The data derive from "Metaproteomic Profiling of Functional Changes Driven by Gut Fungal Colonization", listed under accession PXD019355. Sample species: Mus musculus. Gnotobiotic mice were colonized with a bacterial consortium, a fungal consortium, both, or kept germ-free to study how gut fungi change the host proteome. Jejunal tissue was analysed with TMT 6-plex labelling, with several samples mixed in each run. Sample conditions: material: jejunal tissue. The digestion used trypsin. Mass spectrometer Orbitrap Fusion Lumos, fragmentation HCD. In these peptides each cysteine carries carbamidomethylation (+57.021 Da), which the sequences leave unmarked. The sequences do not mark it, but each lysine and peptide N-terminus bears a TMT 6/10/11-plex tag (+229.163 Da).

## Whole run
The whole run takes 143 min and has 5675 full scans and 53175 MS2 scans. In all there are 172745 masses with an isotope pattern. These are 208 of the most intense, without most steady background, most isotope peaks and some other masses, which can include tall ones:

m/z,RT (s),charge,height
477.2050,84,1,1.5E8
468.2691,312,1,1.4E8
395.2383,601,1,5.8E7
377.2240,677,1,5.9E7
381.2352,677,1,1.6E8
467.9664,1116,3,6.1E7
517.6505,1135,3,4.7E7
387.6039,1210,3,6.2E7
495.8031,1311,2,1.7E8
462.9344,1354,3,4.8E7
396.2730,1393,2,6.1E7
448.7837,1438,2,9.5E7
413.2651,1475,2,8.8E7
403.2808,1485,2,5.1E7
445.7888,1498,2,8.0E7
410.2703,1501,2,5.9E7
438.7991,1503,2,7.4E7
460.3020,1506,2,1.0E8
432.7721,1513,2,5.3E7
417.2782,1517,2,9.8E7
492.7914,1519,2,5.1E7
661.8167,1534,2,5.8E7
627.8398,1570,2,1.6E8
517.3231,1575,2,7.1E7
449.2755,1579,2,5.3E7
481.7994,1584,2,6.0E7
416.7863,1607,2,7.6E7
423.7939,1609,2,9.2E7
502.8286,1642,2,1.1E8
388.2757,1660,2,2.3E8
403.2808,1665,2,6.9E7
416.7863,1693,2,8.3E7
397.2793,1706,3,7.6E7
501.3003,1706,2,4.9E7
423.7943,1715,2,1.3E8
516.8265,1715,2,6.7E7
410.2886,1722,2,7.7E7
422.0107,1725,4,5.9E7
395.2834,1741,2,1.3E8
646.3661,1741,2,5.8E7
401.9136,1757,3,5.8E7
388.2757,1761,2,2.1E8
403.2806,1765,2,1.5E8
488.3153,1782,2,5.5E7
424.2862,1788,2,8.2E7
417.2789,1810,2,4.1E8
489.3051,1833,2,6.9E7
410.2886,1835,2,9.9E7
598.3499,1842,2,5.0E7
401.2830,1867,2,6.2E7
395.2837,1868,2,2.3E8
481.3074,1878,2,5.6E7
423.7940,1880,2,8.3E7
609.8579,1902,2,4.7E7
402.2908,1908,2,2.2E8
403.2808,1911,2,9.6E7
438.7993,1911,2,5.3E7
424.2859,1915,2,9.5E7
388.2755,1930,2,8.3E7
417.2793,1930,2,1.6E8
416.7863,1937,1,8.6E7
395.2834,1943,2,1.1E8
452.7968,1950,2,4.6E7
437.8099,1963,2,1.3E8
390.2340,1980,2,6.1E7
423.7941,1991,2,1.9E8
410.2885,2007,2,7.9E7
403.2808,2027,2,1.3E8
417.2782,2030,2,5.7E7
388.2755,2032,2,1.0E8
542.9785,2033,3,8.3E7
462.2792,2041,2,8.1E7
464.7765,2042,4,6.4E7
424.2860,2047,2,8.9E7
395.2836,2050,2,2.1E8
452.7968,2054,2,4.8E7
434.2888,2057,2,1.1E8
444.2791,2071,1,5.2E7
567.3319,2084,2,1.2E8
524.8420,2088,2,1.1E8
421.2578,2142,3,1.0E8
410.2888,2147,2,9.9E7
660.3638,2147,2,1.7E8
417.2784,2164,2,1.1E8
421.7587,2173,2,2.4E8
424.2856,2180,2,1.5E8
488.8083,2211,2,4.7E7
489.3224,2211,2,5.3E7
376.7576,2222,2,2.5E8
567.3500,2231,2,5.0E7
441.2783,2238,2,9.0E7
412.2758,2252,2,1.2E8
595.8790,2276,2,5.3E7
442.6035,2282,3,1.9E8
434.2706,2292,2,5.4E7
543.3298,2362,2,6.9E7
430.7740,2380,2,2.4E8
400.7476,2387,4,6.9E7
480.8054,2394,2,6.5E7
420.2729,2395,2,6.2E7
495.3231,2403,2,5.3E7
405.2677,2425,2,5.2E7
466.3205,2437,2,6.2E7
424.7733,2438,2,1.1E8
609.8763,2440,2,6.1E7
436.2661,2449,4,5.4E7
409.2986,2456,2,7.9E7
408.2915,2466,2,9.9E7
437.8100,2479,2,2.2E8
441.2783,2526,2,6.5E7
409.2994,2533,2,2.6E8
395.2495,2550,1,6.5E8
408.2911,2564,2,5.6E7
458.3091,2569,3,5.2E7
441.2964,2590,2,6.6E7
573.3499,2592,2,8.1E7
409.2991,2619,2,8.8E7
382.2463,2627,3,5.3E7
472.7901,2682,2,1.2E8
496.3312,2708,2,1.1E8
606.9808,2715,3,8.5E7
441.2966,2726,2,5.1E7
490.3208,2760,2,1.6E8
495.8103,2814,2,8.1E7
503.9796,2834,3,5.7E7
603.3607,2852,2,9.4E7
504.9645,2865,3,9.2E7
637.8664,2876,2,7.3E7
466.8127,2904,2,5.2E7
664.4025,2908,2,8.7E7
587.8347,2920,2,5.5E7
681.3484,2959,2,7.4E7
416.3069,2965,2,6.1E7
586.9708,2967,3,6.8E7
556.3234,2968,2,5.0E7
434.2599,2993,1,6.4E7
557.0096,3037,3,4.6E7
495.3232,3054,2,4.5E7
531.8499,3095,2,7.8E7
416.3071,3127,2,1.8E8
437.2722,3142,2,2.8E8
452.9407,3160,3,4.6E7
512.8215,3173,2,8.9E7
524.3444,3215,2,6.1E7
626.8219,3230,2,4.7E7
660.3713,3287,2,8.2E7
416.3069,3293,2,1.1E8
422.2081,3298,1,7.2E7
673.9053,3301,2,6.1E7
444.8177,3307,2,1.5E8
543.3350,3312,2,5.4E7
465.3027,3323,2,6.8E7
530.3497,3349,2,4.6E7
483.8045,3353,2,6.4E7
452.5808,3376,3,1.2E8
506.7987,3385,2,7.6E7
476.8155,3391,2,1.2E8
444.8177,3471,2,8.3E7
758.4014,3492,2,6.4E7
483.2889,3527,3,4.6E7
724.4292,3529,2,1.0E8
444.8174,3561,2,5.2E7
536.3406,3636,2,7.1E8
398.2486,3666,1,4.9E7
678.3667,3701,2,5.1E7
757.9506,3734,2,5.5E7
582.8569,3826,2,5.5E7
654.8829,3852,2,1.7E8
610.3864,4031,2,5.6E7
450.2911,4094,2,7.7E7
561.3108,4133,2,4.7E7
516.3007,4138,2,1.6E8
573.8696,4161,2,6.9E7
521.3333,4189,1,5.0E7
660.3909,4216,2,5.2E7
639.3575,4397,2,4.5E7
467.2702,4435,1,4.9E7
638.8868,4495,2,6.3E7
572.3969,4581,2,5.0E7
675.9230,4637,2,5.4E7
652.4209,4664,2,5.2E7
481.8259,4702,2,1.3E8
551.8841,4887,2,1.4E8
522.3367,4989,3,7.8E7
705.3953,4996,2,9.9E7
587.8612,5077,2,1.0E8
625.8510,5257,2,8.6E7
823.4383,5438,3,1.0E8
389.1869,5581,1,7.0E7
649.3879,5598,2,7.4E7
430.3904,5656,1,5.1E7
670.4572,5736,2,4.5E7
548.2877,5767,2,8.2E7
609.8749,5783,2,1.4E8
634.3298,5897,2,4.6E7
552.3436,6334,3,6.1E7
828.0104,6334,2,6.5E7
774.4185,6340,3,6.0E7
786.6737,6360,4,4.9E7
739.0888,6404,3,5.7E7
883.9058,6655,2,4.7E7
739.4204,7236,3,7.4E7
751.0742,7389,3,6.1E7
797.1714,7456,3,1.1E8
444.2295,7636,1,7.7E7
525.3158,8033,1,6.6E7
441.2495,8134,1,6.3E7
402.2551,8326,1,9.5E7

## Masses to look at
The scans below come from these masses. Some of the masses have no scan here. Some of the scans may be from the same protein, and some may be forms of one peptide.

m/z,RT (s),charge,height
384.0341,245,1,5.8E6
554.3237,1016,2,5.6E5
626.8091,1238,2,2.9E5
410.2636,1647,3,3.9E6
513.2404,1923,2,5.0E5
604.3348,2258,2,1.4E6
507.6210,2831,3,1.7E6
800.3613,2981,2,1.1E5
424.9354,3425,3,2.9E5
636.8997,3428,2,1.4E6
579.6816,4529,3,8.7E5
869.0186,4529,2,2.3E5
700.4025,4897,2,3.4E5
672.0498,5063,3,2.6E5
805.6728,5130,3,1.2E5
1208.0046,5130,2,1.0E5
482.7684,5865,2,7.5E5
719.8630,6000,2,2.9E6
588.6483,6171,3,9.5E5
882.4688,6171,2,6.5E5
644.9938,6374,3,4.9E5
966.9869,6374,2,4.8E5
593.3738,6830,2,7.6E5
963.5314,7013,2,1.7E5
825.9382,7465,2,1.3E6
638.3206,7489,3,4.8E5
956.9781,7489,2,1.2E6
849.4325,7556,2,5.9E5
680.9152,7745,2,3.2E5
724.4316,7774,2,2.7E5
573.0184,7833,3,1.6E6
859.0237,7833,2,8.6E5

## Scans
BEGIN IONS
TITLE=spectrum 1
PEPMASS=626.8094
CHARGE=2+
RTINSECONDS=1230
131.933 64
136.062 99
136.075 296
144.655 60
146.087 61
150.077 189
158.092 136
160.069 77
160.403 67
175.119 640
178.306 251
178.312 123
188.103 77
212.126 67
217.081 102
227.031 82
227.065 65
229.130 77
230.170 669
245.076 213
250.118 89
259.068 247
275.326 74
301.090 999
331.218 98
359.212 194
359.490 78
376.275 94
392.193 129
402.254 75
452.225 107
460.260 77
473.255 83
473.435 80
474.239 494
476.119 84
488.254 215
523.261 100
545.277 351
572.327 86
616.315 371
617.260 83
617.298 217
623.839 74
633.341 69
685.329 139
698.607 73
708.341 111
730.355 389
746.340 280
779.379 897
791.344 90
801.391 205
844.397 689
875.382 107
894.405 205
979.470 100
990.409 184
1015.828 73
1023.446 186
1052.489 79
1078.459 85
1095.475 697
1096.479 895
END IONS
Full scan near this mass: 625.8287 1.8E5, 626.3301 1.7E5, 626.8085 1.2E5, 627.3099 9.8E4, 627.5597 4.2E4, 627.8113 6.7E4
Top hit: EDAANNYAR
Conf.: 99%
Alternatives: none
From: Tubulin alpha-1B chain (Tuba1b, P05213) (or a close relative)
Annotated peaks: 175.119 = y1 +R | 523.261 = y4 +NYA | 708.341 = y6 +AN | 779.379 = y7 +A | 894.405 = y8 +D | 359.212 = b1 +E | 474.239 = b2 +D | 545.277 = b3 +A | 616.315 = b4 +A | 730.355 = b5 +N | 844.397 = b6 +N | 158.092 = y1-NH3 | 229.130 = y2-NH3 | 392.193 = y3-NH3 | 331.218 = a1 | 136.075 = imm. Y | 230.170 = intact tag

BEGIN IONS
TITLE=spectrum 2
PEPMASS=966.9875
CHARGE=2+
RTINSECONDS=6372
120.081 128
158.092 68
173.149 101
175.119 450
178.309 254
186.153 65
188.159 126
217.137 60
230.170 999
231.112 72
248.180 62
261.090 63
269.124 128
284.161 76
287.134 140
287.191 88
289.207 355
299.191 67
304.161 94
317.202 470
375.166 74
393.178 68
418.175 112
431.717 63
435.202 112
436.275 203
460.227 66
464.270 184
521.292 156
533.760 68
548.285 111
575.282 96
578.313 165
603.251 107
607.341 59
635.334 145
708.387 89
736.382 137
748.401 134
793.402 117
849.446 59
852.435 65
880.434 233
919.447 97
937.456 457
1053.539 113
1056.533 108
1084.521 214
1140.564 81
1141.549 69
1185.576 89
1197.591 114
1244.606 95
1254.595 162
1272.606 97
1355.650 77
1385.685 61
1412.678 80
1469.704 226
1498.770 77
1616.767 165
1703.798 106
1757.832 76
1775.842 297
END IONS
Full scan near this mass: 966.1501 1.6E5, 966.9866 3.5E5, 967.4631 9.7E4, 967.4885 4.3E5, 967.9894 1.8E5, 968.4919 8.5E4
Top hit: SFGGGTGSGFTSLLMER
Conf.: 99%
Alternatives: none
From: Tubulin alpha-1B chain (Tuba1b, P05213) (or a close relative)
Annotated peaks: 175.119 = y1 +R | 304.161 = y2 +E | 435.202 = y3 +M | 548.285 = y4 +L | 748.401 = y6 +SL | 849.446 = y7 +T | 1053.539 = y9 +GF | 1140.564 = y10 +S | 1197.591 = y11 +G | 1355.650 = y13 +GT | 1412.678 = y14 +G | 1469.704 = y15 +G | 1616.767 = y16 +F | 317.202 = b1 +S | 464.270 = b2 +F | 521.292 = b3 +G | 578.313 = b4 +G | 635.334 = b5 +G | 736.382 = b6 +T | 793.402 = b7 +G | 880.434 = b8 +S | 937.456 = b9 +G | 1084.521 = b10 +F | 1185.576 = b11 +T | 1272.606 = b12 +S | 1385.685 = b13 +L | 1498.770 = b14 +L | 158.092 = y1-NH3 | 287.134 = y2-NH3 | 418.175 = y3-NH3 | 919.447 = b9-H2O | 1254.595 = b12-H2O | 289.207 = a1 | 436.275 = a2 | 607.341 = a5 | 708.387 = a6 | 852.435 = a8 | 1056.533 = a10 | 1244.606 = a12 | 261.090 = int(ME) | 393.178 = int(SGFT) | 120.081 = imm. F | 230.170 = intact tag

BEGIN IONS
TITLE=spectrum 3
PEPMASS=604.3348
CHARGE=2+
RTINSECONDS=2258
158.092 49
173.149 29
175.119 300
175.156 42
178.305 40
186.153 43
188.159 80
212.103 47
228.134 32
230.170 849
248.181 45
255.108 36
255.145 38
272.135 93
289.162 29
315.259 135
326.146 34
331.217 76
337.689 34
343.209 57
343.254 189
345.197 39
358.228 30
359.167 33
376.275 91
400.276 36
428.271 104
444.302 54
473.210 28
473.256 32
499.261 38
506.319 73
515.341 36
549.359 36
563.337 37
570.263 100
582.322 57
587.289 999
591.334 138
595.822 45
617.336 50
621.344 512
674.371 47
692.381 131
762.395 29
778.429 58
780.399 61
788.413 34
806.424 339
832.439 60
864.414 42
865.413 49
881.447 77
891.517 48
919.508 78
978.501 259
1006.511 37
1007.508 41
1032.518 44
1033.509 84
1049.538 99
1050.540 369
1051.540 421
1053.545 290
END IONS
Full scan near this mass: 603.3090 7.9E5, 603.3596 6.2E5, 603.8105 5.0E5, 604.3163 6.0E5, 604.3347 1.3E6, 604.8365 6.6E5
Top hit: PTYTNLNR
Conf.: 99%
Alternatives: none
From: Tubulin alpha-1B chain (Tuba1b, P05213) (or a close relative)
Annotated peaks: 175.119 = y1 +R | 289.162 = y2 +N | 617.336 = y5 +TNL | 780.399 = y6 +Y | 881.447 = y7 +T | 428.271 = b2 +PT | 591.334 = b3 +Y | 692.381 = b4 +T | 806.424 = b5 +N | 919.508 = b6 +L | 158.092 = y1-NH3 | 272.135 = y2-NH3 | 499.261 = y4-NH3 | 762.395 = y6-H2O | 864.414 = y7-NH3 | 674.371 = b4-H2O | 788.413 = b5-H2O | 400.276 = a2 | 563.337 = a3 | 778.429 = a5 | 891.517 = a6 | 595.822 = parent-NH3++ | 230.170 = intact tag

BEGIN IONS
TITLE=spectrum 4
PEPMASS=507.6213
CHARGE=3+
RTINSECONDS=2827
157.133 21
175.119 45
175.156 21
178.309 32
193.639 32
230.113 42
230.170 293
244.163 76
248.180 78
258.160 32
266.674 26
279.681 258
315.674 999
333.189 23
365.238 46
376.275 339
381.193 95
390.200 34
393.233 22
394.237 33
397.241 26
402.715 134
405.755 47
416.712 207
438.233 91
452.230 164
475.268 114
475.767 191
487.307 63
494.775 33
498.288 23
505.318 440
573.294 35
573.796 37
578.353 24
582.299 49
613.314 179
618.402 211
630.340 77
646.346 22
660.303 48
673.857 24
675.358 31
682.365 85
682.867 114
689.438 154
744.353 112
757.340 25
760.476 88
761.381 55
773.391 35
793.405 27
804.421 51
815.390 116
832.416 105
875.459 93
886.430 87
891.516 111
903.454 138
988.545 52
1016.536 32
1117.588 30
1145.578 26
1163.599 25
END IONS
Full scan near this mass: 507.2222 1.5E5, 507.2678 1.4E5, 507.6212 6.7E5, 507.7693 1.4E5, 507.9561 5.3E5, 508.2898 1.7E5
Top hit: REDMAALEK
Conf.: 99%
Alternatives: none
From: Tubulin alpha-1B chain (Tuba1b, P05213) (or a close relative)
Annotated peaks: 376.275 = y1 +K | 505.318 = y2 +E | 618.402 = y3 +L | 689.438 = y4 +A | 760.476 = y5 +A | 891.516 = y6 +M | 193.639 = b1++ +R | 258.160 = b2++ +E | 630.340 = b3 +D | 315.674 = b3++ | 761.381 = b4 +M | 381.193 = b4++ | 832.416 = b5 +A | 416.712 = b5++ | 903.454 = b6 +A | 452.230 = b6++ | 1016.536 = b7 +L | 1145.578 = b8 +E | 573.294 = b8++ | 487.307 = y2-H2O | 498.288 = b2-NH3 | 613.314 = b3-NH3 | 744.353 = b4-NH3 | 815.390 = b5-NH3 | 886.430 = b6-NH3 | 804.421 = a5 | 875.459 = a6 | 988.545 = a7 | 1117.588 = a8 | 230.170 = intact tag | 573.796 = b8++ isotope

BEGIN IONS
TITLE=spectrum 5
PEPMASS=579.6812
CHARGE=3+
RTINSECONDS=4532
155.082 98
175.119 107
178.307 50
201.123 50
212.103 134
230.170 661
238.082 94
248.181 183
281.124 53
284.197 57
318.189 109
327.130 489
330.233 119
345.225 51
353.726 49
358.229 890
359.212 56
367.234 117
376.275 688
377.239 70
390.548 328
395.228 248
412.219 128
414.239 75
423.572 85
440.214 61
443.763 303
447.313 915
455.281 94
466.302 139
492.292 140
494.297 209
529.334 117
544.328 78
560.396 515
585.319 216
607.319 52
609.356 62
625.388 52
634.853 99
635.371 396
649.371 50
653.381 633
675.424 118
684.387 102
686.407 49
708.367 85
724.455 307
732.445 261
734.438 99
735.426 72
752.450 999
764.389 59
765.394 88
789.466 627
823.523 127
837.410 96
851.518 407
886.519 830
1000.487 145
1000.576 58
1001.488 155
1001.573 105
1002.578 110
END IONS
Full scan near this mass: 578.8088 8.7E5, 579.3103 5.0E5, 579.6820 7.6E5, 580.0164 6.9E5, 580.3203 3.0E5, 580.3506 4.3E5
Top hit: QPPTVVPGGDLAK
Conf.: 99%
Alternatives: none
From: Tubulin alpha-1B chain (Tuba1b, P05213) (or a close relative)
Annotated peaks: 376.275 = y1 +K | 447.313 = y2 +A | 560.396 = y3 +L | 675.424 = y4 +D | 732.445 = y5 +G | 789.466 = y6 +G | 886.519 = y7 +P | 443.763 = y7++ | 358.229 = b1 +Q | 455.281 = b2 +P | 653.381 = b4 +PT | 752.450 = b5 +V | 851.518 = b6 +V | 635.371 = b4-H2O | 734.438 = b5-H2O | 735.426 = b5-NH3 | 330.233 = a1 | 625.388 = a4 | 724.455 = a5 | 823.523 = a6 | 155.082 = int(PG) | 201.123 = int(TV) | 212.103 = int(PGG) | 327.130 = int(PGGD) | 395.228 = int(PPTV) | 440.214 = int(PGGDL) | 494.297 = int(PPTVV) | 230.170 = intact tag

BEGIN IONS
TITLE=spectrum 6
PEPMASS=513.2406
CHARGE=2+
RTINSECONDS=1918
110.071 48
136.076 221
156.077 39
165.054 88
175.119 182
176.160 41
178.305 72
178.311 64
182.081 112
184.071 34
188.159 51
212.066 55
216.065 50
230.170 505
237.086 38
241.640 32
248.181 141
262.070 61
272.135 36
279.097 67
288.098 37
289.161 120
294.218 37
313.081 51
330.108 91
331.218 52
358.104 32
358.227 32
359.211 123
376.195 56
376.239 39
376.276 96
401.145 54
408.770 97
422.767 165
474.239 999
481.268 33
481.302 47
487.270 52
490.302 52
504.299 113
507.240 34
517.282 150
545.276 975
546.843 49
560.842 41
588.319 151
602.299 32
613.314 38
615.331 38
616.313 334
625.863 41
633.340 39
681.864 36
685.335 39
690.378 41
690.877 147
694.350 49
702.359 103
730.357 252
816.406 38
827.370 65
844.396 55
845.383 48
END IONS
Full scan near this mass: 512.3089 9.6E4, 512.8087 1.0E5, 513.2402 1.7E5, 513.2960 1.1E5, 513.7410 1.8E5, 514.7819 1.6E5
Relative to scan 1, this peptide measures about 227.14 Da lighter. Recurring here: scan 1's b1, b2, b3, b4, b5 and b6.
Top hit: EDAANNY
Conf.: 98%
Alternatives: none
From: Tubulin alpha-1B chain (Tuba1b, P05213) (or a close relative)
Annotated peaks: 182.081 = y1 +Y | 359.211 = b1 +E | 474.239 = b2 +D | 545.276 = b3 +A | 616.313 = b4 +A | 730.357 = b5 +N | 844.396 = b6 +N | 279.097 = y2-NH3 | 827.370 = b6-NH3 | 331.218 = a1 | 517.282 = a3 | 588.319 = a4 | 702.359 = a5 | 816.406 = a6 | 136.076 = imm. Y | 230.170 = intact tag

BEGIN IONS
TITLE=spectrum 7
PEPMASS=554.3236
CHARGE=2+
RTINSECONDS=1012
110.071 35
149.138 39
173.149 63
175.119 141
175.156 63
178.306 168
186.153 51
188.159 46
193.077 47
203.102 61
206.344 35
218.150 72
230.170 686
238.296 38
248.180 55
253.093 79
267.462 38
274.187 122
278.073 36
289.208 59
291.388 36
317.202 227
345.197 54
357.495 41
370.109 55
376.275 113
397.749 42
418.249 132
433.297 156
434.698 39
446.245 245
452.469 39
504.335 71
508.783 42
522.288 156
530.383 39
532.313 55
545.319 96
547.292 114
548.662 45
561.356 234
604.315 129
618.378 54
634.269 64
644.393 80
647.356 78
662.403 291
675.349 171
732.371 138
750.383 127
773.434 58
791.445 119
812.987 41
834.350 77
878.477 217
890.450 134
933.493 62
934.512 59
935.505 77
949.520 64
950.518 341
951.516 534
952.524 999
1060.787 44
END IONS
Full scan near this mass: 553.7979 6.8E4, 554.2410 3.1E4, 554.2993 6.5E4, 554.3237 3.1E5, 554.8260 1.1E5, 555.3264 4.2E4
Top hit: SETGAGK
Conf.: 99%
Alternatives: none
From: Tubulin alpha-1B chain (Tuba1b, P05213) (or a close relative)
Annotated peaks: 376.275 = y1 +K | 433.297 = y2 +G | 504.335 = y3 +A | 561.356 = y4 +G | 662.403 = y5 +T | 791.445 = y6 +E | 317.202 = b1 +S | 446.245 = b2 +E | 547.292 = b3 +T | 604.315 = b4 +G | 675.349 = b5 +A | 732.371 = b6 +G | 644.393 = y5-H2O | 773.434 = y6-H2O | 289.208 = a1 | 418.249 = a2 | 647.356 = a5 | 545.319 = parent-H2O++ | 230.170 = intact tag

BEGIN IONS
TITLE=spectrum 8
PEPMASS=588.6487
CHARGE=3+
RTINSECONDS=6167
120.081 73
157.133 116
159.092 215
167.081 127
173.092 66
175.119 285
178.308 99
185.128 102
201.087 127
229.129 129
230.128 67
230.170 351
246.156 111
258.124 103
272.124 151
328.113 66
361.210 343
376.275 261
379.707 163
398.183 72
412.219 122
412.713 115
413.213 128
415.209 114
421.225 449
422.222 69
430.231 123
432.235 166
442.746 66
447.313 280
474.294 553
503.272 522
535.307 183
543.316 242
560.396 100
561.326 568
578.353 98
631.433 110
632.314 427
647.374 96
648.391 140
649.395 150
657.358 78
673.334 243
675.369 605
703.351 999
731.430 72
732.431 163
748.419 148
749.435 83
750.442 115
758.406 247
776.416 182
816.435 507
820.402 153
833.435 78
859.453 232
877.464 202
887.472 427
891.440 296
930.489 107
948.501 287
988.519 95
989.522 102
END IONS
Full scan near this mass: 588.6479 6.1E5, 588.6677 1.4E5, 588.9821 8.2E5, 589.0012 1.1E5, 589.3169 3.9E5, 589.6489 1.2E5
Top hit: MLSNTTAIAEAWAR
Conf.: 99%
Alternatives: none
From: Tubulin alpha-1B chain (Tuba1b, P05213) (or a close relative)
Annotated peaks: 175.119 = y1 +R | 246.156 = y2 +A | 432.235 = y3 +W | 503.272 = y4 +A | 632.314 = y5 +E | 703.351 = y6 +A | 816.435 = y7 +I | 887.472 = y8 +A | 988.519 = y9 +T | 361.210 = b1 +M | 474.294 = b2 +L | 561.326 = b3 +S | 675.369 = b4 +N | 776.416 = b5 +T | 877.464 = b6 +T | 948.501 = b7 +A | 229.129 = y2-NH3 | 415.209 = y3-NH3 | 543.316 = b3-H2O | 657.358 = b4-H2O | 758.406 = b5-H2O | 859.453 = b6-H2O | 930.489 = b7-H2O | 647.374 = a4 | 748.419 = a5 | 157.133 = int(AI-CO) | 173.092 = int(TA) | 185.128 = int(AI) | 201.087 = int(AE) | 230.128 = int(AW-CO) | 258.124 = int(AW) | 272.124 = int(AEA) | 159.092 = imm. W | 230.170 = intact tag | 989.522 = y9 isotope

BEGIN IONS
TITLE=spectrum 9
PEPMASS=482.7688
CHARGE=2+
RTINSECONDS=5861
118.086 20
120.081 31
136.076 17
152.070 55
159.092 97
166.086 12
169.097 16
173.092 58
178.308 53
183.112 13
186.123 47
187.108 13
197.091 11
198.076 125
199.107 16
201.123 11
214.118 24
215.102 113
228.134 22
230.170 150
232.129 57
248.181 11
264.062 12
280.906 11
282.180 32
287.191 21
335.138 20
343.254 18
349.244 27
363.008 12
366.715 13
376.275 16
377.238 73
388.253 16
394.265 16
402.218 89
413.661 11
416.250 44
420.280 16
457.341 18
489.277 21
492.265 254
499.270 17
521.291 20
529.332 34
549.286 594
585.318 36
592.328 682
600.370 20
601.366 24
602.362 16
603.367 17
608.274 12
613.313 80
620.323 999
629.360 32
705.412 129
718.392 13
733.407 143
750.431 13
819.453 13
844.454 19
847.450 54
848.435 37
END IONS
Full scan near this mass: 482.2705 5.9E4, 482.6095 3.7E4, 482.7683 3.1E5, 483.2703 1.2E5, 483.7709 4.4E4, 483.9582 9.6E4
Top hit: FDGALNV
Conf.: 98%
Alternatives: none
From: Tubulin alpha-1B chain (Tuba1b, P05213) (or a close relative)
Annotated peaks: 118.086 = y1 +V | 232.129 = y2 +N | 416.250 = y4 +AL | 377.238 = b1 +F | 492.265 = b2 +D | 549.286 = b3 +G | 620.323 = b4 +A | 733.407 = b5 +L | 847.450 = b6 +N | 214.118 = y2-H2O | 215.102 = y2-NH3 | 349.244 = a1 | 521.291 = a3 | 592.328 = a4 | 705.412 = a5 | 819.453 = a6 | 228.134 = int(LN) | 120.081 = imm. F | 230.170 = intact tag

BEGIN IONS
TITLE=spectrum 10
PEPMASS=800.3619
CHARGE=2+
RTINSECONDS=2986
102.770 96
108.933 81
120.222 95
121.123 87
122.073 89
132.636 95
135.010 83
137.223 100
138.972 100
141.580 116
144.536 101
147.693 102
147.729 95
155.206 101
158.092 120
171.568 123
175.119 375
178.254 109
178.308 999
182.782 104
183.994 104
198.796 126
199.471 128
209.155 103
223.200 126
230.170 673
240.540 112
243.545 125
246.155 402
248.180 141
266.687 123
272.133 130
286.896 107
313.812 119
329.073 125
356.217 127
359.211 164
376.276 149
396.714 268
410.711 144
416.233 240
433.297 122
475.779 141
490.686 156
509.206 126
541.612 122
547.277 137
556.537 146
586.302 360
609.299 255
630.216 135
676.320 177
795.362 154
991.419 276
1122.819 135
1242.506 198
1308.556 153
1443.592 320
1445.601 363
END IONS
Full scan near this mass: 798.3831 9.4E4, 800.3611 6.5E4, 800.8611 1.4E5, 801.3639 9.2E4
Top hit: EGMEEGEFSEAR
Conf.: 99%
Alternatives: none
From: Tubulin alpha-1B chain (Tuba1b, P05213) (or a close relative)
Annotated peaks: 175.119 = y1 +R | 246.155 = y2 +A | 609.299 = y5 +FSE | 795.362 = y7 +GE | 359.211 = b1 +E | 416.233 = b2 +G | 547.277 = b3 +M | 676.320 = b4 +E | 991.419 = b7 +EGE | 158.092 = y1-NH3 | 230.170 = intact tag

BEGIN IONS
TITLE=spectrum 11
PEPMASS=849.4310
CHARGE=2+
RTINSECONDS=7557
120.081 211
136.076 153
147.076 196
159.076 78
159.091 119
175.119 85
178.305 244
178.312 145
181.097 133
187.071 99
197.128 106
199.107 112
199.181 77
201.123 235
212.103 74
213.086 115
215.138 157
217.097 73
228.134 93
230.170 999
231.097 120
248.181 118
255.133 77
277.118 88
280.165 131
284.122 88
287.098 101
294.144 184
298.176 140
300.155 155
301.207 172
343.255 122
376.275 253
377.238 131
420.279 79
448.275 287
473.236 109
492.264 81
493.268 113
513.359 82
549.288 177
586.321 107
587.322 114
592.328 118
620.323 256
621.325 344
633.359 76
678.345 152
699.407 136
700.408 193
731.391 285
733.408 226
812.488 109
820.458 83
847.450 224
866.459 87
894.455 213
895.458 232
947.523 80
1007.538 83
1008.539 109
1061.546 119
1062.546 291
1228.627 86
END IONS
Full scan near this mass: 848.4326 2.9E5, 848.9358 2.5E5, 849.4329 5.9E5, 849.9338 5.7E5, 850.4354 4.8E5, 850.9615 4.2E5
Compared with scan 9, this peptide measures about 733.32 Da heavier. Recurring here: scan 9's b1, b2, b3, b4, b5 and b6.
Top hit: FDGALNVDLTEFQ
Conf.: 99%
Alternatives: none
From: Tubulin alpha-1B chain (Tuba1b, P05213) (or a close relative)
Annotated peaks: 147.076 = y1 +Q | 294.144 = y2 +F | 377.238 = b1 +F | 492.264 = b2 +D | 549.288 = b3 +G | 620.323 = b4 +A | 733.408 = b5 +L | 847.450 = b6 +N | 1061.546 = b8 +VD | 277.118 = y2-NH3 | 592.328 = a4 | 120.081 = imm. F | 230.170 = intact tag

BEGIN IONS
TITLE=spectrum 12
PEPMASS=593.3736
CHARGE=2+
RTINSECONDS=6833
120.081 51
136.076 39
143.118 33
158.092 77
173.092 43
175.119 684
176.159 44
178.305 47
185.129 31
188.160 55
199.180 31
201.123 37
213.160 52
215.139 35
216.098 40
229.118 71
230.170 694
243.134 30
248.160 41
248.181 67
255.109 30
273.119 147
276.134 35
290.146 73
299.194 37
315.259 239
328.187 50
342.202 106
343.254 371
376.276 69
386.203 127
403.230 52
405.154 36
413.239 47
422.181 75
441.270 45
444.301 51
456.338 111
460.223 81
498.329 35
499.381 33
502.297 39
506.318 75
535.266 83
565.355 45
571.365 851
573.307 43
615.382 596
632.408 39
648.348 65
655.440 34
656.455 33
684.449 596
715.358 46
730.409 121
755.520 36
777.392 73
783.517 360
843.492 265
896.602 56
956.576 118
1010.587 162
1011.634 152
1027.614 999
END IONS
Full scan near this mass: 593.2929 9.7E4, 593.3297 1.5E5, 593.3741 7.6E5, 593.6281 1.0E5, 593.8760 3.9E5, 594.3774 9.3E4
Top hit: IIDLVLDR
Conf.: 99%
Alternatives: none
From: Tubulin alpha-1B chain (Tuba1b, P05213) (or a close relative)
Annotated peaks: 175.119 = y1 +R | 290.146 = y2 +D | 403.230 = y3 +L | 502.297 = y4 +V | 615.382 = y5 +L | 730.409 = y6 +D | 843.492 = y7 +I | 343.254 = b1 +I | 456.338 = b2 +I | 571.365 = b3 +D | 684.449 = b4 +L | 783.517 = b5 +V | 896.602 = b6 +L | 1011.634 = b7 +D | 158.092 = y1-NH3 | 273.119 = y2-NH3 | 386.203 = y3-NH3 | 315.259 = a1 | 656.455 = a4 | 755.520 = a5 | 201.123 = int(ID-CO) | 213.160 = int(LV) | 229.118 = int(ID) | 328.187 = int(DLV) | 342.202 = int(IDL) | 441.270 = int(IDLV) | 230.170 = intact tag

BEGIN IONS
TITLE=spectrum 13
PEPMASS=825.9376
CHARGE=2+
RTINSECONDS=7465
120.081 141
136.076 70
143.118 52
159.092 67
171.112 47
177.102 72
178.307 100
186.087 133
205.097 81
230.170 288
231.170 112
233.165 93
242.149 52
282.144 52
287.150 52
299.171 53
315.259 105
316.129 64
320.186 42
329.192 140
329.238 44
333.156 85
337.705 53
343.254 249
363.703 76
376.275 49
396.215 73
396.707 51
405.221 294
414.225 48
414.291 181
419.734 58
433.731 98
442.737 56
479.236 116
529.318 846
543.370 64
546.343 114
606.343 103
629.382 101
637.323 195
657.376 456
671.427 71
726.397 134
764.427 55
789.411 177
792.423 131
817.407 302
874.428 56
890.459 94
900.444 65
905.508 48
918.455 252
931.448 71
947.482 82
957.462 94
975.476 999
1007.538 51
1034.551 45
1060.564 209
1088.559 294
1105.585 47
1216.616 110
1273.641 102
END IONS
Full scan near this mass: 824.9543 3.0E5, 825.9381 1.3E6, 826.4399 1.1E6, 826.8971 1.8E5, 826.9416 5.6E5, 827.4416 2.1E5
Top hit: LADQCTGLQGFLV
Conf.: 99%
Alternatives: none
From: Tubulin alpha-1B chain (Tuba1b, P05213) (or a close relative)
Annotated peaks: 231.170 = y2 +LV | 343.254 = b1 +L | 414.291 = b2 +A | 529.318 = b3 +D | 657.376 = b4 +Q | 817.407 = b5 +C | 918.455 = b6 +T | 975.476 = b7 +G | 1088.559 = b8 +L | 1216.616 = b9 +Q | 1273.641 = b10 +G | 900.444 = b6-H2O | 957.462 = b7-H2O | 315.259 = a1 | 629.382 = a4 | 789.411 = a5 | 890.459 = a6 | 947.482 = a7 | 1060.564 = a8 | 143.118 = int(GL-CO) | 171.112 = int(GL) | 177.102 = int(GF-CO) | 186.087 = int(QG) | 205.097 = int(GF) | 242.149 = int(LQ) | 299.171 = int(GLQ) | 333.156 = int(QGF) | 120.081 = imm. F | 230.170 = intact tag

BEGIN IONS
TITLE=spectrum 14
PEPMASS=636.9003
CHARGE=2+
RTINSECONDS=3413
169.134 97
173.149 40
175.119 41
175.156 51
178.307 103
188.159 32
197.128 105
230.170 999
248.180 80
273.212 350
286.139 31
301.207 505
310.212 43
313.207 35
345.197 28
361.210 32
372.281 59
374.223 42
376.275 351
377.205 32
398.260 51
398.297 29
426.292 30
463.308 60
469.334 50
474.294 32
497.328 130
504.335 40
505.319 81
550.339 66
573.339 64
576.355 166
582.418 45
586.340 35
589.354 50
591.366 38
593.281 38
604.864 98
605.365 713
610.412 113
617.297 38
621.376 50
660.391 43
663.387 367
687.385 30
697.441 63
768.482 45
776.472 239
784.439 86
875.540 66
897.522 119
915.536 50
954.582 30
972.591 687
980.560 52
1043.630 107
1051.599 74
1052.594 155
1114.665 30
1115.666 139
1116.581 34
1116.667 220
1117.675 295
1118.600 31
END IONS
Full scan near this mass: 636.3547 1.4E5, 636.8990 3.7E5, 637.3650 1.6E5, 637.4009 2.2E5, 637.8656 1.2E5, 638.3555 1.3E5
Top hit: APVISAEK
Conf.: 99%
Alternatives: none
From: Tubulin alpha-1B chain (Tuba1b, P05213) (or a close relative)
Annotated peaks: 376.275 = y1 +K | 505.319 = y2 +E | 576.355 = y3 +A | 663.387 = y4 +S | 776.472 = y5 +I | 875.540 = y6 +V | 972.591 = y7 +P | 301.207 = b1 +A | 398.260 = b2 +P | 497.328 = b3 +V | 610.412 = b4 +I | 697.441 = b5 +S | 768.482 = b6 +A | 897.522 = b7 +E | 954.582 = y7-H2O | 273.212 = a1 | 469.334 = a3 | 582.418 = a4 | 169.134 = int(PV-CO) | 197.128 = int(PV) | 310.212 = int(PVI) | 230.170 = intact tag

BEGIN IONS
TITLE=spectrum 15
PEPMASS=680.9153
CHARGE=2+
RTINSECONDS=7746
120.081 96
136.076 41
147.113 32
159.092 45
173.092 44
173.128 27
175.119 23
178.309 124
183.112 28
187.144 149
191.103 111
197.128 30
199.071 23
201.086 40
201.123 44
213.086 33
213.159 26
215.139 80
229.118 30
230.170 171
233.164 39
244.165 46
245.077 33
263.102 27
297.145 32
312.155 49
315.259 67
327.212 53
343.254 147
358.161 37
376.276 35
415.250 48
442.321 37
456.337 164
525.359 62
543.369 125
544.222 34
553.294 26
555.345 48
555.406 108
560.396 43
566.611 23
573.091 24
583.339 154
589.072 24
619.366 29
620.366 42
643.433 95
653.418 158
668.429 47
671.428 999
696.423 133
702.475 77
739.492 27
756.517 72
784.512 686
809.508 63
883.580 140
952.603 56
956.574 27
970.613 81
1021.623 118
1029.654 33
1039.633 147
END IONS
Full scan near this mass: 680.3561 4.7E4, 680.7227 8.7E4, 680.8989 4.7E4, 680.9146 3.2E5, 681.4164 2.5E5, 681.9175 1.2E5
Top hit: LISQIVSSITA
Conf.: 99%
Alternatives: none
From: Tubulin alpha-1B chain (Tuba1b, P05213) (or a close relative)
Annotated peaks: 191.103 = y2 +TA | 343.254 = b1 +L | 456.337 = b2 +I | 543.369 = b3 +S | 671.428 = b4 +Q | 784.512 = b5 +I | 883.580 = b6 +V | 970.613 = b7 +S | 173.092 = y2-H2O | 525.359 = b3-H2O | 653.418 = b4-H2O | 952.603 = b7-H2O | 1039.633 = b8-H2O | 315.259 = a1 | 643.433 = a4 | 756.517 = a5 | 173.128 = int(IS-CO) | 183.112 = int(IS-H2O) | 187.144 = int(IT-CO) | 197.128 = int(IT-H2O) | 201.123 = int(IS) | 213.159 = int(IV) | 215.139 = int(IT) | 230.170 = intact tag

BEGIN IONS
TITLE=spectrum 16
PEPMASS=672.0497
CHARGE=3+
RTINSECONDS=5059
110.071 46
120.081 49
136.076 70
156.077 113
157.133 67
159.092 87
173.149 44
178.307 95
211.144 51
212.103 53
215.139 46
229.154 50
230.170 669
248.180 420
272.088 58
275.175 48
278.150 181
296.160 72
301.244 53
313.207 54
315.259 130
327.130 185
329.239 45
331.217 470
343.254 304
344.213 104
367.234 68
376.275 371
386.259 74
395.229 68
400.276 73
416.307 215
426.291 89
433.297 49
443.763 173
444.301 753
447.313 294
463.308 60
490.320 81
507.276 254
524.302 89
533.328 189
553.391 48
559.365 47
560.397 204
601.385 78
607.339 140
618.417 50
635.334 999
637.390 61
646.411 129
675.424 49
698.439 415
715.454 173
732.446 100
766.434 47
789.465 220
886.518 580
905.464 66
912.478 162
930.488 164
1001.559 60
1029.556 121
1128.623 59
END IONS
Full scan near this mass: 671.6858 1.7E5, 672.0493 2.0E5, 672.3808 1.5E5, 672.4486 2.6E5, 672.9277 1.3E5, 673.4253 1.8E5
Against scan 5, this peptide measures about 277.11 Da heavier. The peaks in common include that scan's y1, y2, y3, y4, y5, y6, y7 and y7++. Moved by the same mass: scan 5's b1 to 635.334 (b3 here), b4 to 930.488 (b6 here), b5 to 1029.556 (b7 here), b6 to 1128.623 (b8 here).
Top hit: NYQPPTVVPGGDLAK
Conf.: 99%
Alternatives: none
From: Tubulin alpha-1B chain (Tuba1b, P05213) (or a close relative)
Annotated peaks: 376.275 = y1 +K | 447.313 = y2 +A | 560.397 = y3 +L | 675.424 = y4 +D | 732.446 = y5 +G | 789.465 = y6 +G | 886.518 = y7 +P | 443.763 = y7++ | 344.213 = b1 +N | 507.276 = b2 +Y | 635.334 = b3 +Q | 930.488 = b6 +PPT | 1029.556 = b7 +V | 1128.623 = b8 +V | 912.478 = b6-H2O | 607.339 = a3 | 1001.559 = a7 | 212.103 = int(PGG) | 278.150 = int(PPT-H2O) | 296.160 = int(PPT) | 327.130 = int(PGGD) | 395.229 = int(PPTV) | 136.076 = imm. Y | 230.170 = intact tag

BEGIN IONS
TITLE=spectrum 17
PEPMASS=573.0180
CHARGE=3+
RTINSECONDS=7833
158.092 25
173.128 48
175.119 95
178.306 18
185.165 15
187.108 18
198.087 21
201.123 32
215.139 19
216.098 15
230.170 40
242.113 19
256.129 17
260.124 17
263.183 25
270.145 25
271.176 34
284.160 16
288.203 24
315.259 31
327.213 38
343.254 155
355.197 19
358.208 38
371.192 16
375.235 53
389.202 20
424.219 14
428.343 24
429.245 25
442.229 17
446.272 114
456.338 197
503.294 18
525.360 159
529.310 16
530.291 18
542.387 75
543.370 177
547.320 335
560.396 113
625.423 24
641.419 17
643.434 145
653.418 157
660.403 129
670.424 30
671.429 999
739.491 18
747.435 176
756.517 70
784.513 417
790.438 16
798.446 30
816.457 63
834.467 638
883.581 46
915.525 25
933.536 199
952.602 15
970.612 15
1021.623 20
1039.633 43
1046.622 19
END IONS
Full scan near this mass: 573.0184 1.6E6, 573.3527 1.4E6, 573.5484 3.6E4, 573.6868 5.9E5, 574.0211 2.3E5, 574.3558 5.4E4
Relative to scan 15, the neutral mass is about 356.22 Da heavier. Shared peaks include that scan's b1, b2, b3, b4, b5, b6 and b7. Moved by the same mass: that scan's y2 to 547.320 (y5 here).
Top hit: LISQIVSSITASLR
Conf.: 99%
Alternatives: none
From: Tubulin alpha-1B chain (Tuba1b, P05213) (or a close relative)
Annotated peaks: 175.119 = y1 +R | 288.203 = y2 +L | 375.235 = y3 +S | 446.272 = y4 +A | 547.320 = y5 +T | 660.403 = y6 +I | 747.435 = y7 +S | 834.467 = y8 +S | 933.536 = y9 +V | 1046.622 = y10 +I | 343.254 = b1 +L | 456.338 = b2 +I | 543.370 = b3 +S | 671.429 = b4 +Q | 784.513 = b5 +I | 883.581 = b6 +V | 970.612 = b7 +S | 158.092 = y1-NH3 | 271.176 = y2-NH3 | 358.208 = y3-NH3 | 429.245 = y4-NH3 | 529.310 = y5-H2O | 530.291 = y5-NH3 | 816.457 = y8-H2O | 915.525 = y9-H2O | 525.360 = b3-H2O | 653.418 = b4-H2O | 952.602 = b7-H2O | 1039.633 = b8-H2O | 315.259 = a1 | 428.343 = a2 | 643.434 = a4 | 756.517 = a5 | 173.128 = int(IS-CO) | 187.108 = int(VS) | 198.087 = int(SQ-H2O) | 201.123 = int(IS) | 215.139 = int(IT) | 216.098 = int(SQ) | 242.113 = int(TAS-H2O) | 260.124 = int(TAS) | 389.202 = int(SSIT) | 230.170 = intact tag

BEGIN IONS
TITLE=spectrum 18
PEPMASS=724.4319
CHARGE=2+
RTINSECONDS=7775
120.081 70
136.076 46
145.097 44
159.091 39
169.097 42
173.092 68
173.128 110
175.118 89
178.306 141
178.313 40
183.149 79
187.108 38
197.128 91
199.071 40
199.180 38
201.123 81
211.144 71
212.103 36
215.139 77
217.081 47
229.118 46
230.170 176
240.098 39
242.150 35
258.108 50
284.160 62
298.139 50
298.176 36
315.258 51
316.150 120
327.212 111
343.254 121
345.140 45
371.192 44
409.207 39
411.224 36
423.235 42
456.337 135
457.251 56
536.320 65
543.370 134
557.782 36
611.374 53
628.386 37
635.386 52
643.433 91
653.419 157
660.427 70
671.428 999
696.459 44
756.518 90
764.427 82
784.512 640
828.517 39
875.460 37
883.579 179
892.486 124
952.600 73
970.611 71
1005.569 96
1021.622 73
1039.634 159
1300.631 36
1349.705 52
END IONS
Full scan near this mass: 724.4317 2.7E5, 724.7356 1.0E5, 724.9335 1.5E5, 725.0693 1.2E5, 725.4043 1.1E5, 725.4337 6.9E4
Against scan 15, this peptide measures about 87.03 Da heavier. Shared peaks include that scan's b1, b2, b3, b4, b5, b6 and b7.
Top hit: LISQIVSSITAS
Conf.: 99%
Alternatives: none
From: Tubulin alpha-1B chain (Tuba1b, P05213) (or a close relative)
Annotated peaks: 343.254 = b1 +L | 456.337 = b2 +I | 543.370 = b3 +S | 671.428 = b4 +Q | 784.512 = b5 +I | 883.579 = b6 +V | 970.611 = b7 +S | 653.419 = b4-H2O | 952.600 = b7-H2O | 1039.634 = b8-H2O | 315.258 = a1 | 643.433 = a4 | 756.518 = a5 | 145.097 = int(TA-CO) | 169.097 = int(VS-H2O) | 173.092 = int(TA) | 173.128 = int(IS-CO) | 187.108 = int(VS) | 197.128 = int(IT-H2O) | 201.123 = int(IS) | 215.139 = int(IT) | 242.150 = int(QI) | 230.170 = intact tag

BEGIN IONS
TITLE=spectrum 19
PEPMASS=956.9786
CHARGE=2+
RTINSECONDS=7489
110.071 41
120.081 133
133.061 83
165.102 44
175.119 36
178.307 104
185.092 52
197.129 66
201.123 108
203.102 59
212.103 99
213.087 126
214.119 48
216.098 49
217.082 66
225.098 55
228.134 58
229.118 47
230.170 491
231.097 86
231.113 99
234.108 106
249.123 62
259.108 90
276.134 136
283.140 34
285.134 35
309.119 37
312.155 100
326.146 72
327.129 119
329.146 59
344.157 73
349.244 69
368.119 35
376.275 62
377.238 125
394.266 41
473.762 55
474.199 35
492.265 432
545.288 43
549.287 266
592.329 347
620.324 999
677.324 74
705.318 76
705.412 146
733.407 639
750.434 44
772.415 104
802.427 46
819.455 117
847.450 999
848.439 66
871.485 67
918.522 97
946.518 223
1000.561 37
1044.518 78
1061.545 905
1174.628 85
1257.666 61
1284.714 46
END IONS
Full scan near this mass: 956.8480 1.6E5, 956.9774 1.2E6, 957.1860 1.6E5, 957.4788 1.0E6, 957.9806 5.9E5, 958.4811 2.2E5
Against scan 11, this peptide measures about 215.10 Da heavier. Shared peaks include scan 11's b1, b2, b3, b4, b5, b6 and b8.
Top hit: FDGALNVDLTEFQTN
Conf.: 99%
Alternatives: none
From: Tubulin alpha-1B chain (Tuba1b, P05213) (or a close relative)
Annotated peaks: 133.061 = y1 +N | 234.108 = y2 +T | 377.238 = b1 +F | 492.265 = b2 +D | 549.287 = b3 +G | 620.324 = b4 +A | 733.407 = b5 +L | 847.450 = b6 +N | 946.518 = b7 +V | 1061.545 = b8 +D | 1174.628 = b9 +L | 216.098 = y2-H2O | 217.082 = y2-NH3 | 344.157 = y3-H2O | 1044.518 = b8-NH3 | 1257.666 = b10-H2O | 349.244 = a1 | 592.329 = a4 | 705.412 = a5 | 819.455 = a6 | 918.522 = a7 | 201.123 = int(DL-CO) | 203.102 = int(TE-CO) | 213.087 = int(TE-H2O) | 214.119 = int(NV) | 228.134 = int(LN) | 229.118 = int(DL) | 231.097 = int(TE) | 276.134 = int(FQ) | 329.146 = int(NVD) | 120.081 = imm. F | 230.170 = intact tag

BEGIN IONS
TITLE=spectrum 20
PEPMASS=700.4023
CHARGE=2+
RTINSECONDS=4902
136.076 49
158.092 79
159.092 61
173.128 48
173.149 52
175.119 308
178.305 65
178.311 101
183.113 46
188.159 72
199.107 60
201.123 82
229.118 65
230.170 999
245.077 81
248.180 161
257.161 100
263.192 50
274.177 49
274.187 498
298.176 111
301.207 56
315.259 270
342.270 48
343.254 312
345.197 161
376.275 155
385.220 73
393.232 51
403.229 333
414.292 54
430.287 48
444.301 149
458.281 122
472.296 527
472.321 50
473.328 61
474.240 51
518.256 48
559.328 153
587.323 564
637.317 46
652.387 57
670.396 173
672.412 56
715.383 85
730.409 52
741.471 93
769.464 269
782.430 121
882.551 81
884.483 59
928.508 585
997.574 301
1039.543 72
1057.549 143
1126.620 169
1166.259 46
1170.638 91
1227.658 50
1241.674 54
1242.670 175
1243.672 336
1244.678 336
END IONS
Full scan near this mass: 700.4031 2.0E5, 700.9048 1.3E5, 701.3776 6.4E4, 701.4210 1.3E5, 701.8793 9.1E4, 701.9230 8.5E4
Top hit: LEPTVIDEVR
Conf.: 99%
Alternatives: none
From: Tubulin alpha-1B chain (Tuba1b, P05213) (or a close relative)
Annotated peaks: 175.119 = y1 +R | 274.187 = y2 +V | 403.229 = y3 +E | 518.256 = y4 +D | 730.409 = y6 +VI | 928.508 = y8 +PT | 1057.549 = y9 +E | 343.254 = b1 +L | 472.296 = b2 +E | 670.396 = b4 +PT | 769.464 = b5 +V | 882.551 = b6 +I | 997.574 = b7 +D | 1126.620 = b8 +E | 158.092 = y1-NH3 | 257.161 = y2-NH3 | 385.220 = y3-H2O | 1039.543 = y9-H2O | 652.387 = b4-H2O | 315.259 = a1 | 444.301 = a2 | 741.471 = a5 | 173.128 = int(TV-CO) | 183.113 = int(TV-H2O) | 199.107 = int(PT) | 201.123 = int(TV) | 229.118 = int(ID) | 245.077 = int(DE) | 298.176 = int(PTV) | 230.170 = intact tag

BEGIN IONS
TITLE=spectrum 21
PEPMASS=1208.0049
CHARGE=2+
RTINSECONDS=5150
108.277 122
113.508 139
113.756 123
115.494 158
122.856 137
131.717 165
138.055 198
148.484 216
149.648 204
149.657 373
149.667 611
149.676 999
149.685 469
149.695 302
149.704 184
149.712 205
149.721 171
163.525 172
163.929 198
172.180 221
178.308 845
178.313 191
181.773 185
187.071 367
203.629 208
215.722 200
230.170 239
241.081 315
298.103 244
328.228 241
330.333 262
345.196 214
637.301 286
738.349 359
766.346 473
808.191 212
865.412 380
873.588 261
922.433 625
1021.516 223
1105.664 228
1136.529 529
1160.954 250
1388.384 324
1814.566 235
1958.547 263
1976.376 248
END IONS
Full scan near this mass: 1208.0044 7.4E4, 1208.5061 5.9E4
Top hit: DYEEVGVDSVEGEGEEEGEE
Conf.: 90%
Alternatives: none
From: Tubulin alpha-1B chain (Tuba1b, P05213) (or a close relative)
Annotated peaks: 345.196 = b1 +D | 637.301 = b3 +YE | 766.346 = b4 +E | 865.412 = b5 +V | 922.433 = b6 +G | 1136.529 = b8 +VD | 738.349 = a4 | 230.170 = intact tag

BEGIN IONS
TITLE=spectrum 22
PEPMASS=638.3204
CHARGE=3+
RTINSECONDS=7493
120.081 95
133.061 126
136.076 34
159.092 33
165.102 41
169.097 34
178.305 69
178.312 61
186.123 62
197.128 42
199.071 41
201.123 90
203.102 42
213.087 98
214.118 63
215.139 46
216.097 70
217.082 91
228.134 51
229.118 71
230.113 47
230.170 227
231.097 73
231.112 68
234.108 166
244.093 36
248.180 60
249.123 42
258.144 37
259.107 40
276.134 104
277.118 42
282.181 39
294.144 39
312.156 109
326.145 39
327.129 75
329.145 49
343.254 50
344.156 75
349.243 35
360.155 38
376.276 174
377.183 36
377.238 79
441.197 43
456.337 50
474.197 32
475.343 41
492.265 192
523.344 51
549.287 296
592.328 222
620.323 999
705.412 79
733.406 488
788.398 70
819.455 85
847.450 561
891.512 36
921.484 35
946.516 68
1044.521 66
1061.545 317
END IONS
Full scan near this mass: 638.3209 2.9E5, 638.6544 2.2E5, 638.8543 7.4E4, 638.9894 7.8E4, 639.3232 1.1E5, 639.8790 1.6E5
Same neutral mass as scan 19, in a different charge state and at about the same time. Recurring here: that scan's b3, b4, b5, b6, b7, b8, y1 and y2.
Top hit: FDGALNVDLTEFQTN
Conf.: 99%
Alternatives: none
From: Tubulin alpha-1B chain (Tuba1b, P05213) (or a close relative)
Annotated peaks: 133.061 = y1 +N | 234.108 = y2 +T | 377.238 = b1 +F | 492.265 = b2 +D | 549.287 = b3 +G | 620.323 = b4 +A | 733.406 = b5 +L | 847.450 = b6 +N | 946.516 = b7 +V | 1061.545 = b8 +D | 216.097 = y2-H2O | 217.082 = y2-NH3 | 344.156 = y3-H2O | 1044.521 = b8-NH3 | 349.243 = a1 | 592.328 = a4 | 705.412 = a5 | 819.455 = a6 | 186.123 = int(NV-CO) | 197.128 = int(LT-H2O) | 201.123 = int(DL-CO) | 203.102 = int(TE-CO) | 213.087 = int(TE-H2O) | 214.118 = int(NV) | 215.139 = int(LT) | 228.134 = int(LN) | 229.118 = int(DL) | 230.113 = int(QT) | 231.097 = int(TE) | 244.093 = int(DGA) | 249.123 = int(EF-CO) | 259.107 = int(EF-H2O) | 276.134 = int(FQ) | 277.118 = int(EF) | 329.145 = int(NVD) | 377.183 = int(FQT) | 120.081 = imm. F | 230.170 = intact tag

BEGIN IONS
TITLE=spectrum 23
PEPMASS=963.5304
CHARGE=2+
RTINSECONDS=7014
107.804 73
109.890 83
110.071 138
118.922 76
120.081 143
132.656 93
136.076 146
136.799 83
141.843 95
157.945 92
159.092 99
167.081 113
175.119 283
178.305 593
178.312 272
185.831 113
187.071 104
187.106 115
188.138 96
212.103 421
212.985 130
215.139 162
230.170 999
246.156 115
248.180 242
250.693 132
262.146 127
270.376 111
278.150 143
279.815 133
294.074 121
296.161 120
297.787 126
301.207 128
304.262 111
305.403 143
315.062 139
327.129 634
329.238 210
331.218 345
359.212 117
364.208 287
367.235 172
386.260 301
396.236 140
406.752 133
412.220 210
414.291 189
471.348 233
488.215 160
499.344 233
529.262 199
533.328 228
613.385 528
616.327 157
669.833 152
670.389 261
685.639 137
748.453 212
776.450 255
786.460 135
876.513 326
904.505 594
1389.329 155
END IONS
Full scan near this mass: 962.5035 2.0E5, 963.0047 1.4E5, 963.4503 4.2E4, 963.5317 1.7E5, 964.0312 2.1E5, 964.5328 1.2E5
Top hit: VGINYQPPTVVPGGDLA
Conf.: 75%
Alternatives: none of these (confidence 25%)
From: Tubulin alpha-1B chain (Tuba1b, P05213) (or a close relative), if the peptide is right
Annotated peaks: 529.262 = y6 | 329.238 = b1 +V | 386.260 = b2 +G | 499.344 = b3 +I | 613.385 = b4 +N | 776.450 = b5 +Y | 904.505 = b6 +Q | 471.348 = a3 | 748.453 = a5 | 876.513 = a6 | 212.103 = int(PGG) | 278.150 = int(PPT-H2O) | 296.161 = int(PPT) | 327.129 = int(PGGD) | 136.076 = imm. Y | 230.170 = intact tag

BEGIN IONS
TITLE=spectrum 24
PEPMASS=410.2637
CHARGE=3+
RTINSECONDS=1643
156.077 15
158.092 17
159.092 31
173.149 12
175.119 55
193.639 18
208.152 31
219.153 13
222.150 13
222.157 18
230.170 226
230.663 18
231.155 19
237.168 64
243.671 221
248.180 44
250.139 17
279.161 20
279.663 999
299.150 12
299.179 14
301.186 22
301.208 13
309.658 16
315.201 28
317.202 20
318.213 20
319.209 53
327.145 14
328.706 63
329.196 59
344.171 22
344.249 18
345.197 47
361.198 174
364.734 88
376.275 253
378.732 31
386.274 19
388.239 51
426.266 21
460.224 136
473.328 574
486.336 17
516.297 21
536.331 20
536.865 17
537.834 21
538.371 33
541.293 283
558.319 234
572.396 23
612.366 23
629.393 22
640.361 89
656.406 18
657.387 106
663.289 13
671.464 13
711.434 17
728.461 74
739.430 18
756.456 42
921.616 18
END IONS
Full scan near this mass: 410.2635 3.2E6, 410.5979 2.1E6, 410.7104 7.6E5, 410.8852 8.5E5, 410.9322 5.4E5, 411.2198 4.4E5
Top hit: RGDVVPK
Conf.: 99%
Alternatives: none
From: Tubulin alpha-1B chain (Tuba1b, P05213) (or a close relative)
Annotated peaks: 376.275 = y1 +K | 473.328 = y2 +P | 237.168 = y2++ | 572.396 = y3 +V | 671.464 = y4 +V | 386.274 = b1 +R | 193.639 = b1++ | 222.150 = b2++ +G | 558.319 = b3 +D | 279.663 = b3++ | 657.387 = b4 +V | 329.196 = b4++ | 756.456 = b5 +V | 378.732 = b5++ | 426.266 = b2-NH3 | 541.293 = b3-NH3 | 640.361 = b4-NH3 | 739.430 = b5-NH3 | 629.393 = a4 | 728.461 = a5 | 230.170 = intact tag

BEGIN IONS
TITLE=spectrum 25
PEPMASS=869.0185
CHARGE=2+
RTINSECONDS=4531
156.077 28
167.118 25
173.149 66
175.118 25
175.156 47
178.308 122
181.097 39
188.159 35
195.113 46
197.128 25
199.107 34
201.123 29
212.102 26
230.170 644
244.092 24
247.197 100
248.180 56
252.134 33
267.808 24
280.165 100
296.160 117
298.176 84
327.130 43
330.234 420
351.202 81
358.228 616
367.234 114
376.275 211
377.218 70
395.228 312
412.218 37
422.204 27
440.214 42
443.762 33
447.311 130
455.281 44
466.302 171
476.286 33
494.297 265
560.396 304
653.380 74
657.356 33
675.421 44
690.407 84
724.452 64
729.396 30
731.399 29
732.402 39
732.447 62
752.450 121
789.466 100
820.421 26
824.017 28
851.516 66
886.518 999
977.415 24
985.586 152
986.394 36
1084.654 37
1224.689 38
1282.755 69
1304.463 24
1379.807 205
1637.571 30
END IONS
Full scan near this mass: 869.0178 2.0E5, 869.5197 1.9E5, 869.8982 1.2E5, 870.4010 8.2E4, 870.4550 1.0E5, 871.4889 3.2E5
Same neutral mass as scan 5, in a different charge state and at about the same time. The peaks in common include scan 5's y1, y2, y3, y4, y5, y6, y7 and y7++.
Top hit: QPPTVVPGGDLAK
Conf.: 99%
Alternatives: none
From: Tubulin alpha-1B chain (Tuba1b, P05213) (or a close relative)
Annotated peaks: 376.275 = y1 +K | 447.311 = y2 +A | 560.396 = y3 +L | 675.421 = y4 +D | 732.447 = y5 +G | 789.466 = y6 +G | 886.518 = y7 +P | 443.762 = y7++ | 985.586 = y8 +V | 1084.654 = y9 +V | 1282.755 = y11 +PT | 1379.807 = y12 +P | 690.407 = y12++ | 358.228 = b1 +Q | 455.281 = b2 +P | 653.380 = b4 +PT | 752.450 = b5 +V | 851.516 = b6 +V | 330.234 = a1 | 724.452 = a5 | 167.118 = int(PP-CO) | 181.097 = int(PT-H2O) | 195.113 = int(PP) | 197.128 = int(VP) | 199.107 = int(PT) | 201.123 = int(TV) | 212.102 = int(PGG) | 280.165 = int(PTV-H2O) | 296.160 = int(PPT) | 298.176 = int(PTV) | 327.130 = int(PGGD) | 395.228 = int(PPTV) | 440.214 = int(PGGDL) | 494.297 = int(PPTVV) | 230.170 = intact tag

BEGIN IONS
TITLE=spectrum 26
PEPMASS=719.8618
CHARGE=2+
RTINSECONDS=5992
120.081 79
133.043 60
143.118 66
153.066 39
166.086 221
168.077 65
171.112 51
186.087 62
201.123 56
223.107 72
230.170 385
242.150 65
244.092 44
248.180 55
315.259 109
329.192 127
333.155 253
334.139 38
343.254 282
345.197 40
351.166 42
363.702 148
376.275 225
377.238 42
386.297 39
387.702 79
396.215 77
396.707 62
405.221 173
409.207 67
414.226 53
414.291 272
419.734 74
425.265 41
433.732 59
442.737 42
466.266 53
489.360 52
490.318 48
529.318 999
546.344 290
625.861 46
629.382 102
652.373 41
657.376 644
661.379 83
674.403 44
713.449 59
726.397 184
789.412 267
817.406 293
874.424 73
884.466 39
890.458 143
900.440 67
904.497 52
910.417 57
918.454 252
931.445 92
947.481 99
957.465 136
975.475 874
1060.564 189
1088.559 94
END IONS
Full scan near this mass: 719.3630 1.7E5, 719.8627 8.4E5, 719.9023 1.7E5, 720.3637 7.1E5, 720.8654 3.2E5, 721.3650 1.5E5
Relative to scan 13, this peptide measures about 212.15 Da lighter. Shared peaks include that scan's b1, b2, b3, b4, b5, b6, b7 and b8.
Top hit: LADQCTGLQGF
Conf.: 99%
Alternatives: none
From: Tubulin alpha-1B chain (Tuba1b, P05213) (or a close relative)
Annotated peaks: 166.086 = y1 +F | 223.107 = y2 +G | 351.166 = y3 +Q | 343.254 = b1 +L | 414.291 = b2 +A | 529.318 = b3 +D | 657.376 = b4 +Q | 817.406 = b5 +C | 918.454 = b6 +T | 975.475 = b7 +G | 1088.559 = b8 +L | 333.155 = y3-H2O | 334.139 = y3-NH3 | 900.440 = b6-H2O | 957.465 = b7-H2O | 315.259 = a1 | 386.297 = a2 | 629.382 = a4 | 789.412 = a5 | 890.458 = a6 | 947.481 = a7 | 1060.564 = a8 | 143.118 = int(GL-CO) | 171.112 = int(GL) | 186.087 = int(QG) | 242.150 = int(LQ) | 244.092 = int(DQ) | 120.081 = imm. F | 133.043 = imm. C(cam) | 230.170 = intact tag

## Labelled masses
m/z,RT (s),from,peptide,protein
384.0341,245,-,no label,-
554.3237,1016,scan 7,SETGAGK,Tuba1b (or a close relative)
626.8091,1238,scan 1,EDAANNYAR,Tuba1b (or a close relative)
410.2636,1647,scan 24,RGDVVPK,Tuba1b (or a close relative)
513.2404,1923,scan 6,EDAANNY,Tuba1b (or a close relative)
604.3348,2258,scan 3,PTYTNLNR,Tuba1b (or a close relative)
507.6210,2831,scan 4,REDMAALEK,Tuba1b (or a close relative)
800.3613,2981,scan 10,EGMEEGEFSEAR,Tuba1b (or a close relative)
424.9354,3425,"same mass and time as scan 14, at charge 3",APVISAEK,Tuba1b (or a close relative)
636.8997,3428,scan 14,APVISAEK,Tuba1b (or a close relative)
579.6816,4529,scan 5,QPPTVVPGGDLAK,Tuba1b (or a close relative)
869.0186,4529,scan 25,QPPTVVPGGDLAK,Tuba1b (or a close relative)
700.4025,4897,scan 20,LEPTVIDEVR,Tuba1b (or a close relative)
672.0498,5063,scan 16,NYQPPTVVPGGDLAK,Tuba1b (or a close relative)
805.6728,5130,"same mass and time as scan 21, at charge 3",DYEEVGVDSVEGEGEEEGEE,Tuba1b (or a close relative)
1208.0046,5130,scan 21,DYEEVGVDSVEGEGEEEGEE,Tuba1b (or a close relative)
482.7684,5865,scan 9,FDGALNV,Tuba1b (or a close relative)
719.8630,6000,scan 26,LADQCTGLQGF,Tuba1b (or a close relative)
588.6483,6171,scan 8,MLSNTTAIAEAWAR,Tuba1b (or a close relative)
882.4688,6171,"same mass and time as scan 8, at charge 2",MLSNTTAIAEAWAR,Tuba1b (or a close relative)
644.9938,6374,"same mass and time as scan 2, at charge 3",SFGGGTGSGFTSLLMER,Tuba1b (or a close relative)
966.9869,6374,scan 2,SFGGGTGSGFTSLLMER,Tuba1b (or a close relative)
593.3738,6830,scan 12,IIDLVLDR,Tuba1b (or a close relative)
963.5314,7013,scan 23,VGINYQPPTVVPGGDLA (uncertain),"Tuba1b (or a close relative), if the peptide is right"
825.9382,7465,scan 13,LADQCTGLQGFLV,Tuba1b (or a close relative)
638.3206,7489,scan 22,FDGALNVDLTEFQTN,Tuba1b (or a close relative)
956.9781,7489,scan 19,FDGALNVDLTEFQTN,Tuba1b (or a close relative)
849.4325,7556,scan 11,FDGALNVDLTEFQ,Tuba1b (or a close relative)
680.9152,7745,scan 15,LISQIVSSITA,Tuba1b (or a close relative)
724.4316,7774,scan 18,LISQIVSSITAS,Tuba1b (or a close relative)
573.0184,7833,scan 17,LISQIVSSITASLR,Tuba1b (or a close relative)
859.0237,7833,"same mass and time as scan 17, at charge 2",LISQIVSSITASLR,Tuba1b (or a close relative)

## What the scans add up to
- Scans 1, 2, 3, 4, 5, 6, 7, 8, 9, 10, 11, 12, 13, 14, 15, 16, 17, 18, 19, 20, 21, 22, 24, 25 and 26: 23 peptides of Tubulin alpha-1B chain (Tuba1b, P05213). These scans cover residues 54-60, 70-79, 97-105, 114-121, 125-137, 140-156, 222-258, 273-280, 320-326, 356-370, 377-390 and 411-450 of its 451 residues. Each could also come from a close relative. Scan 23 may belong here too.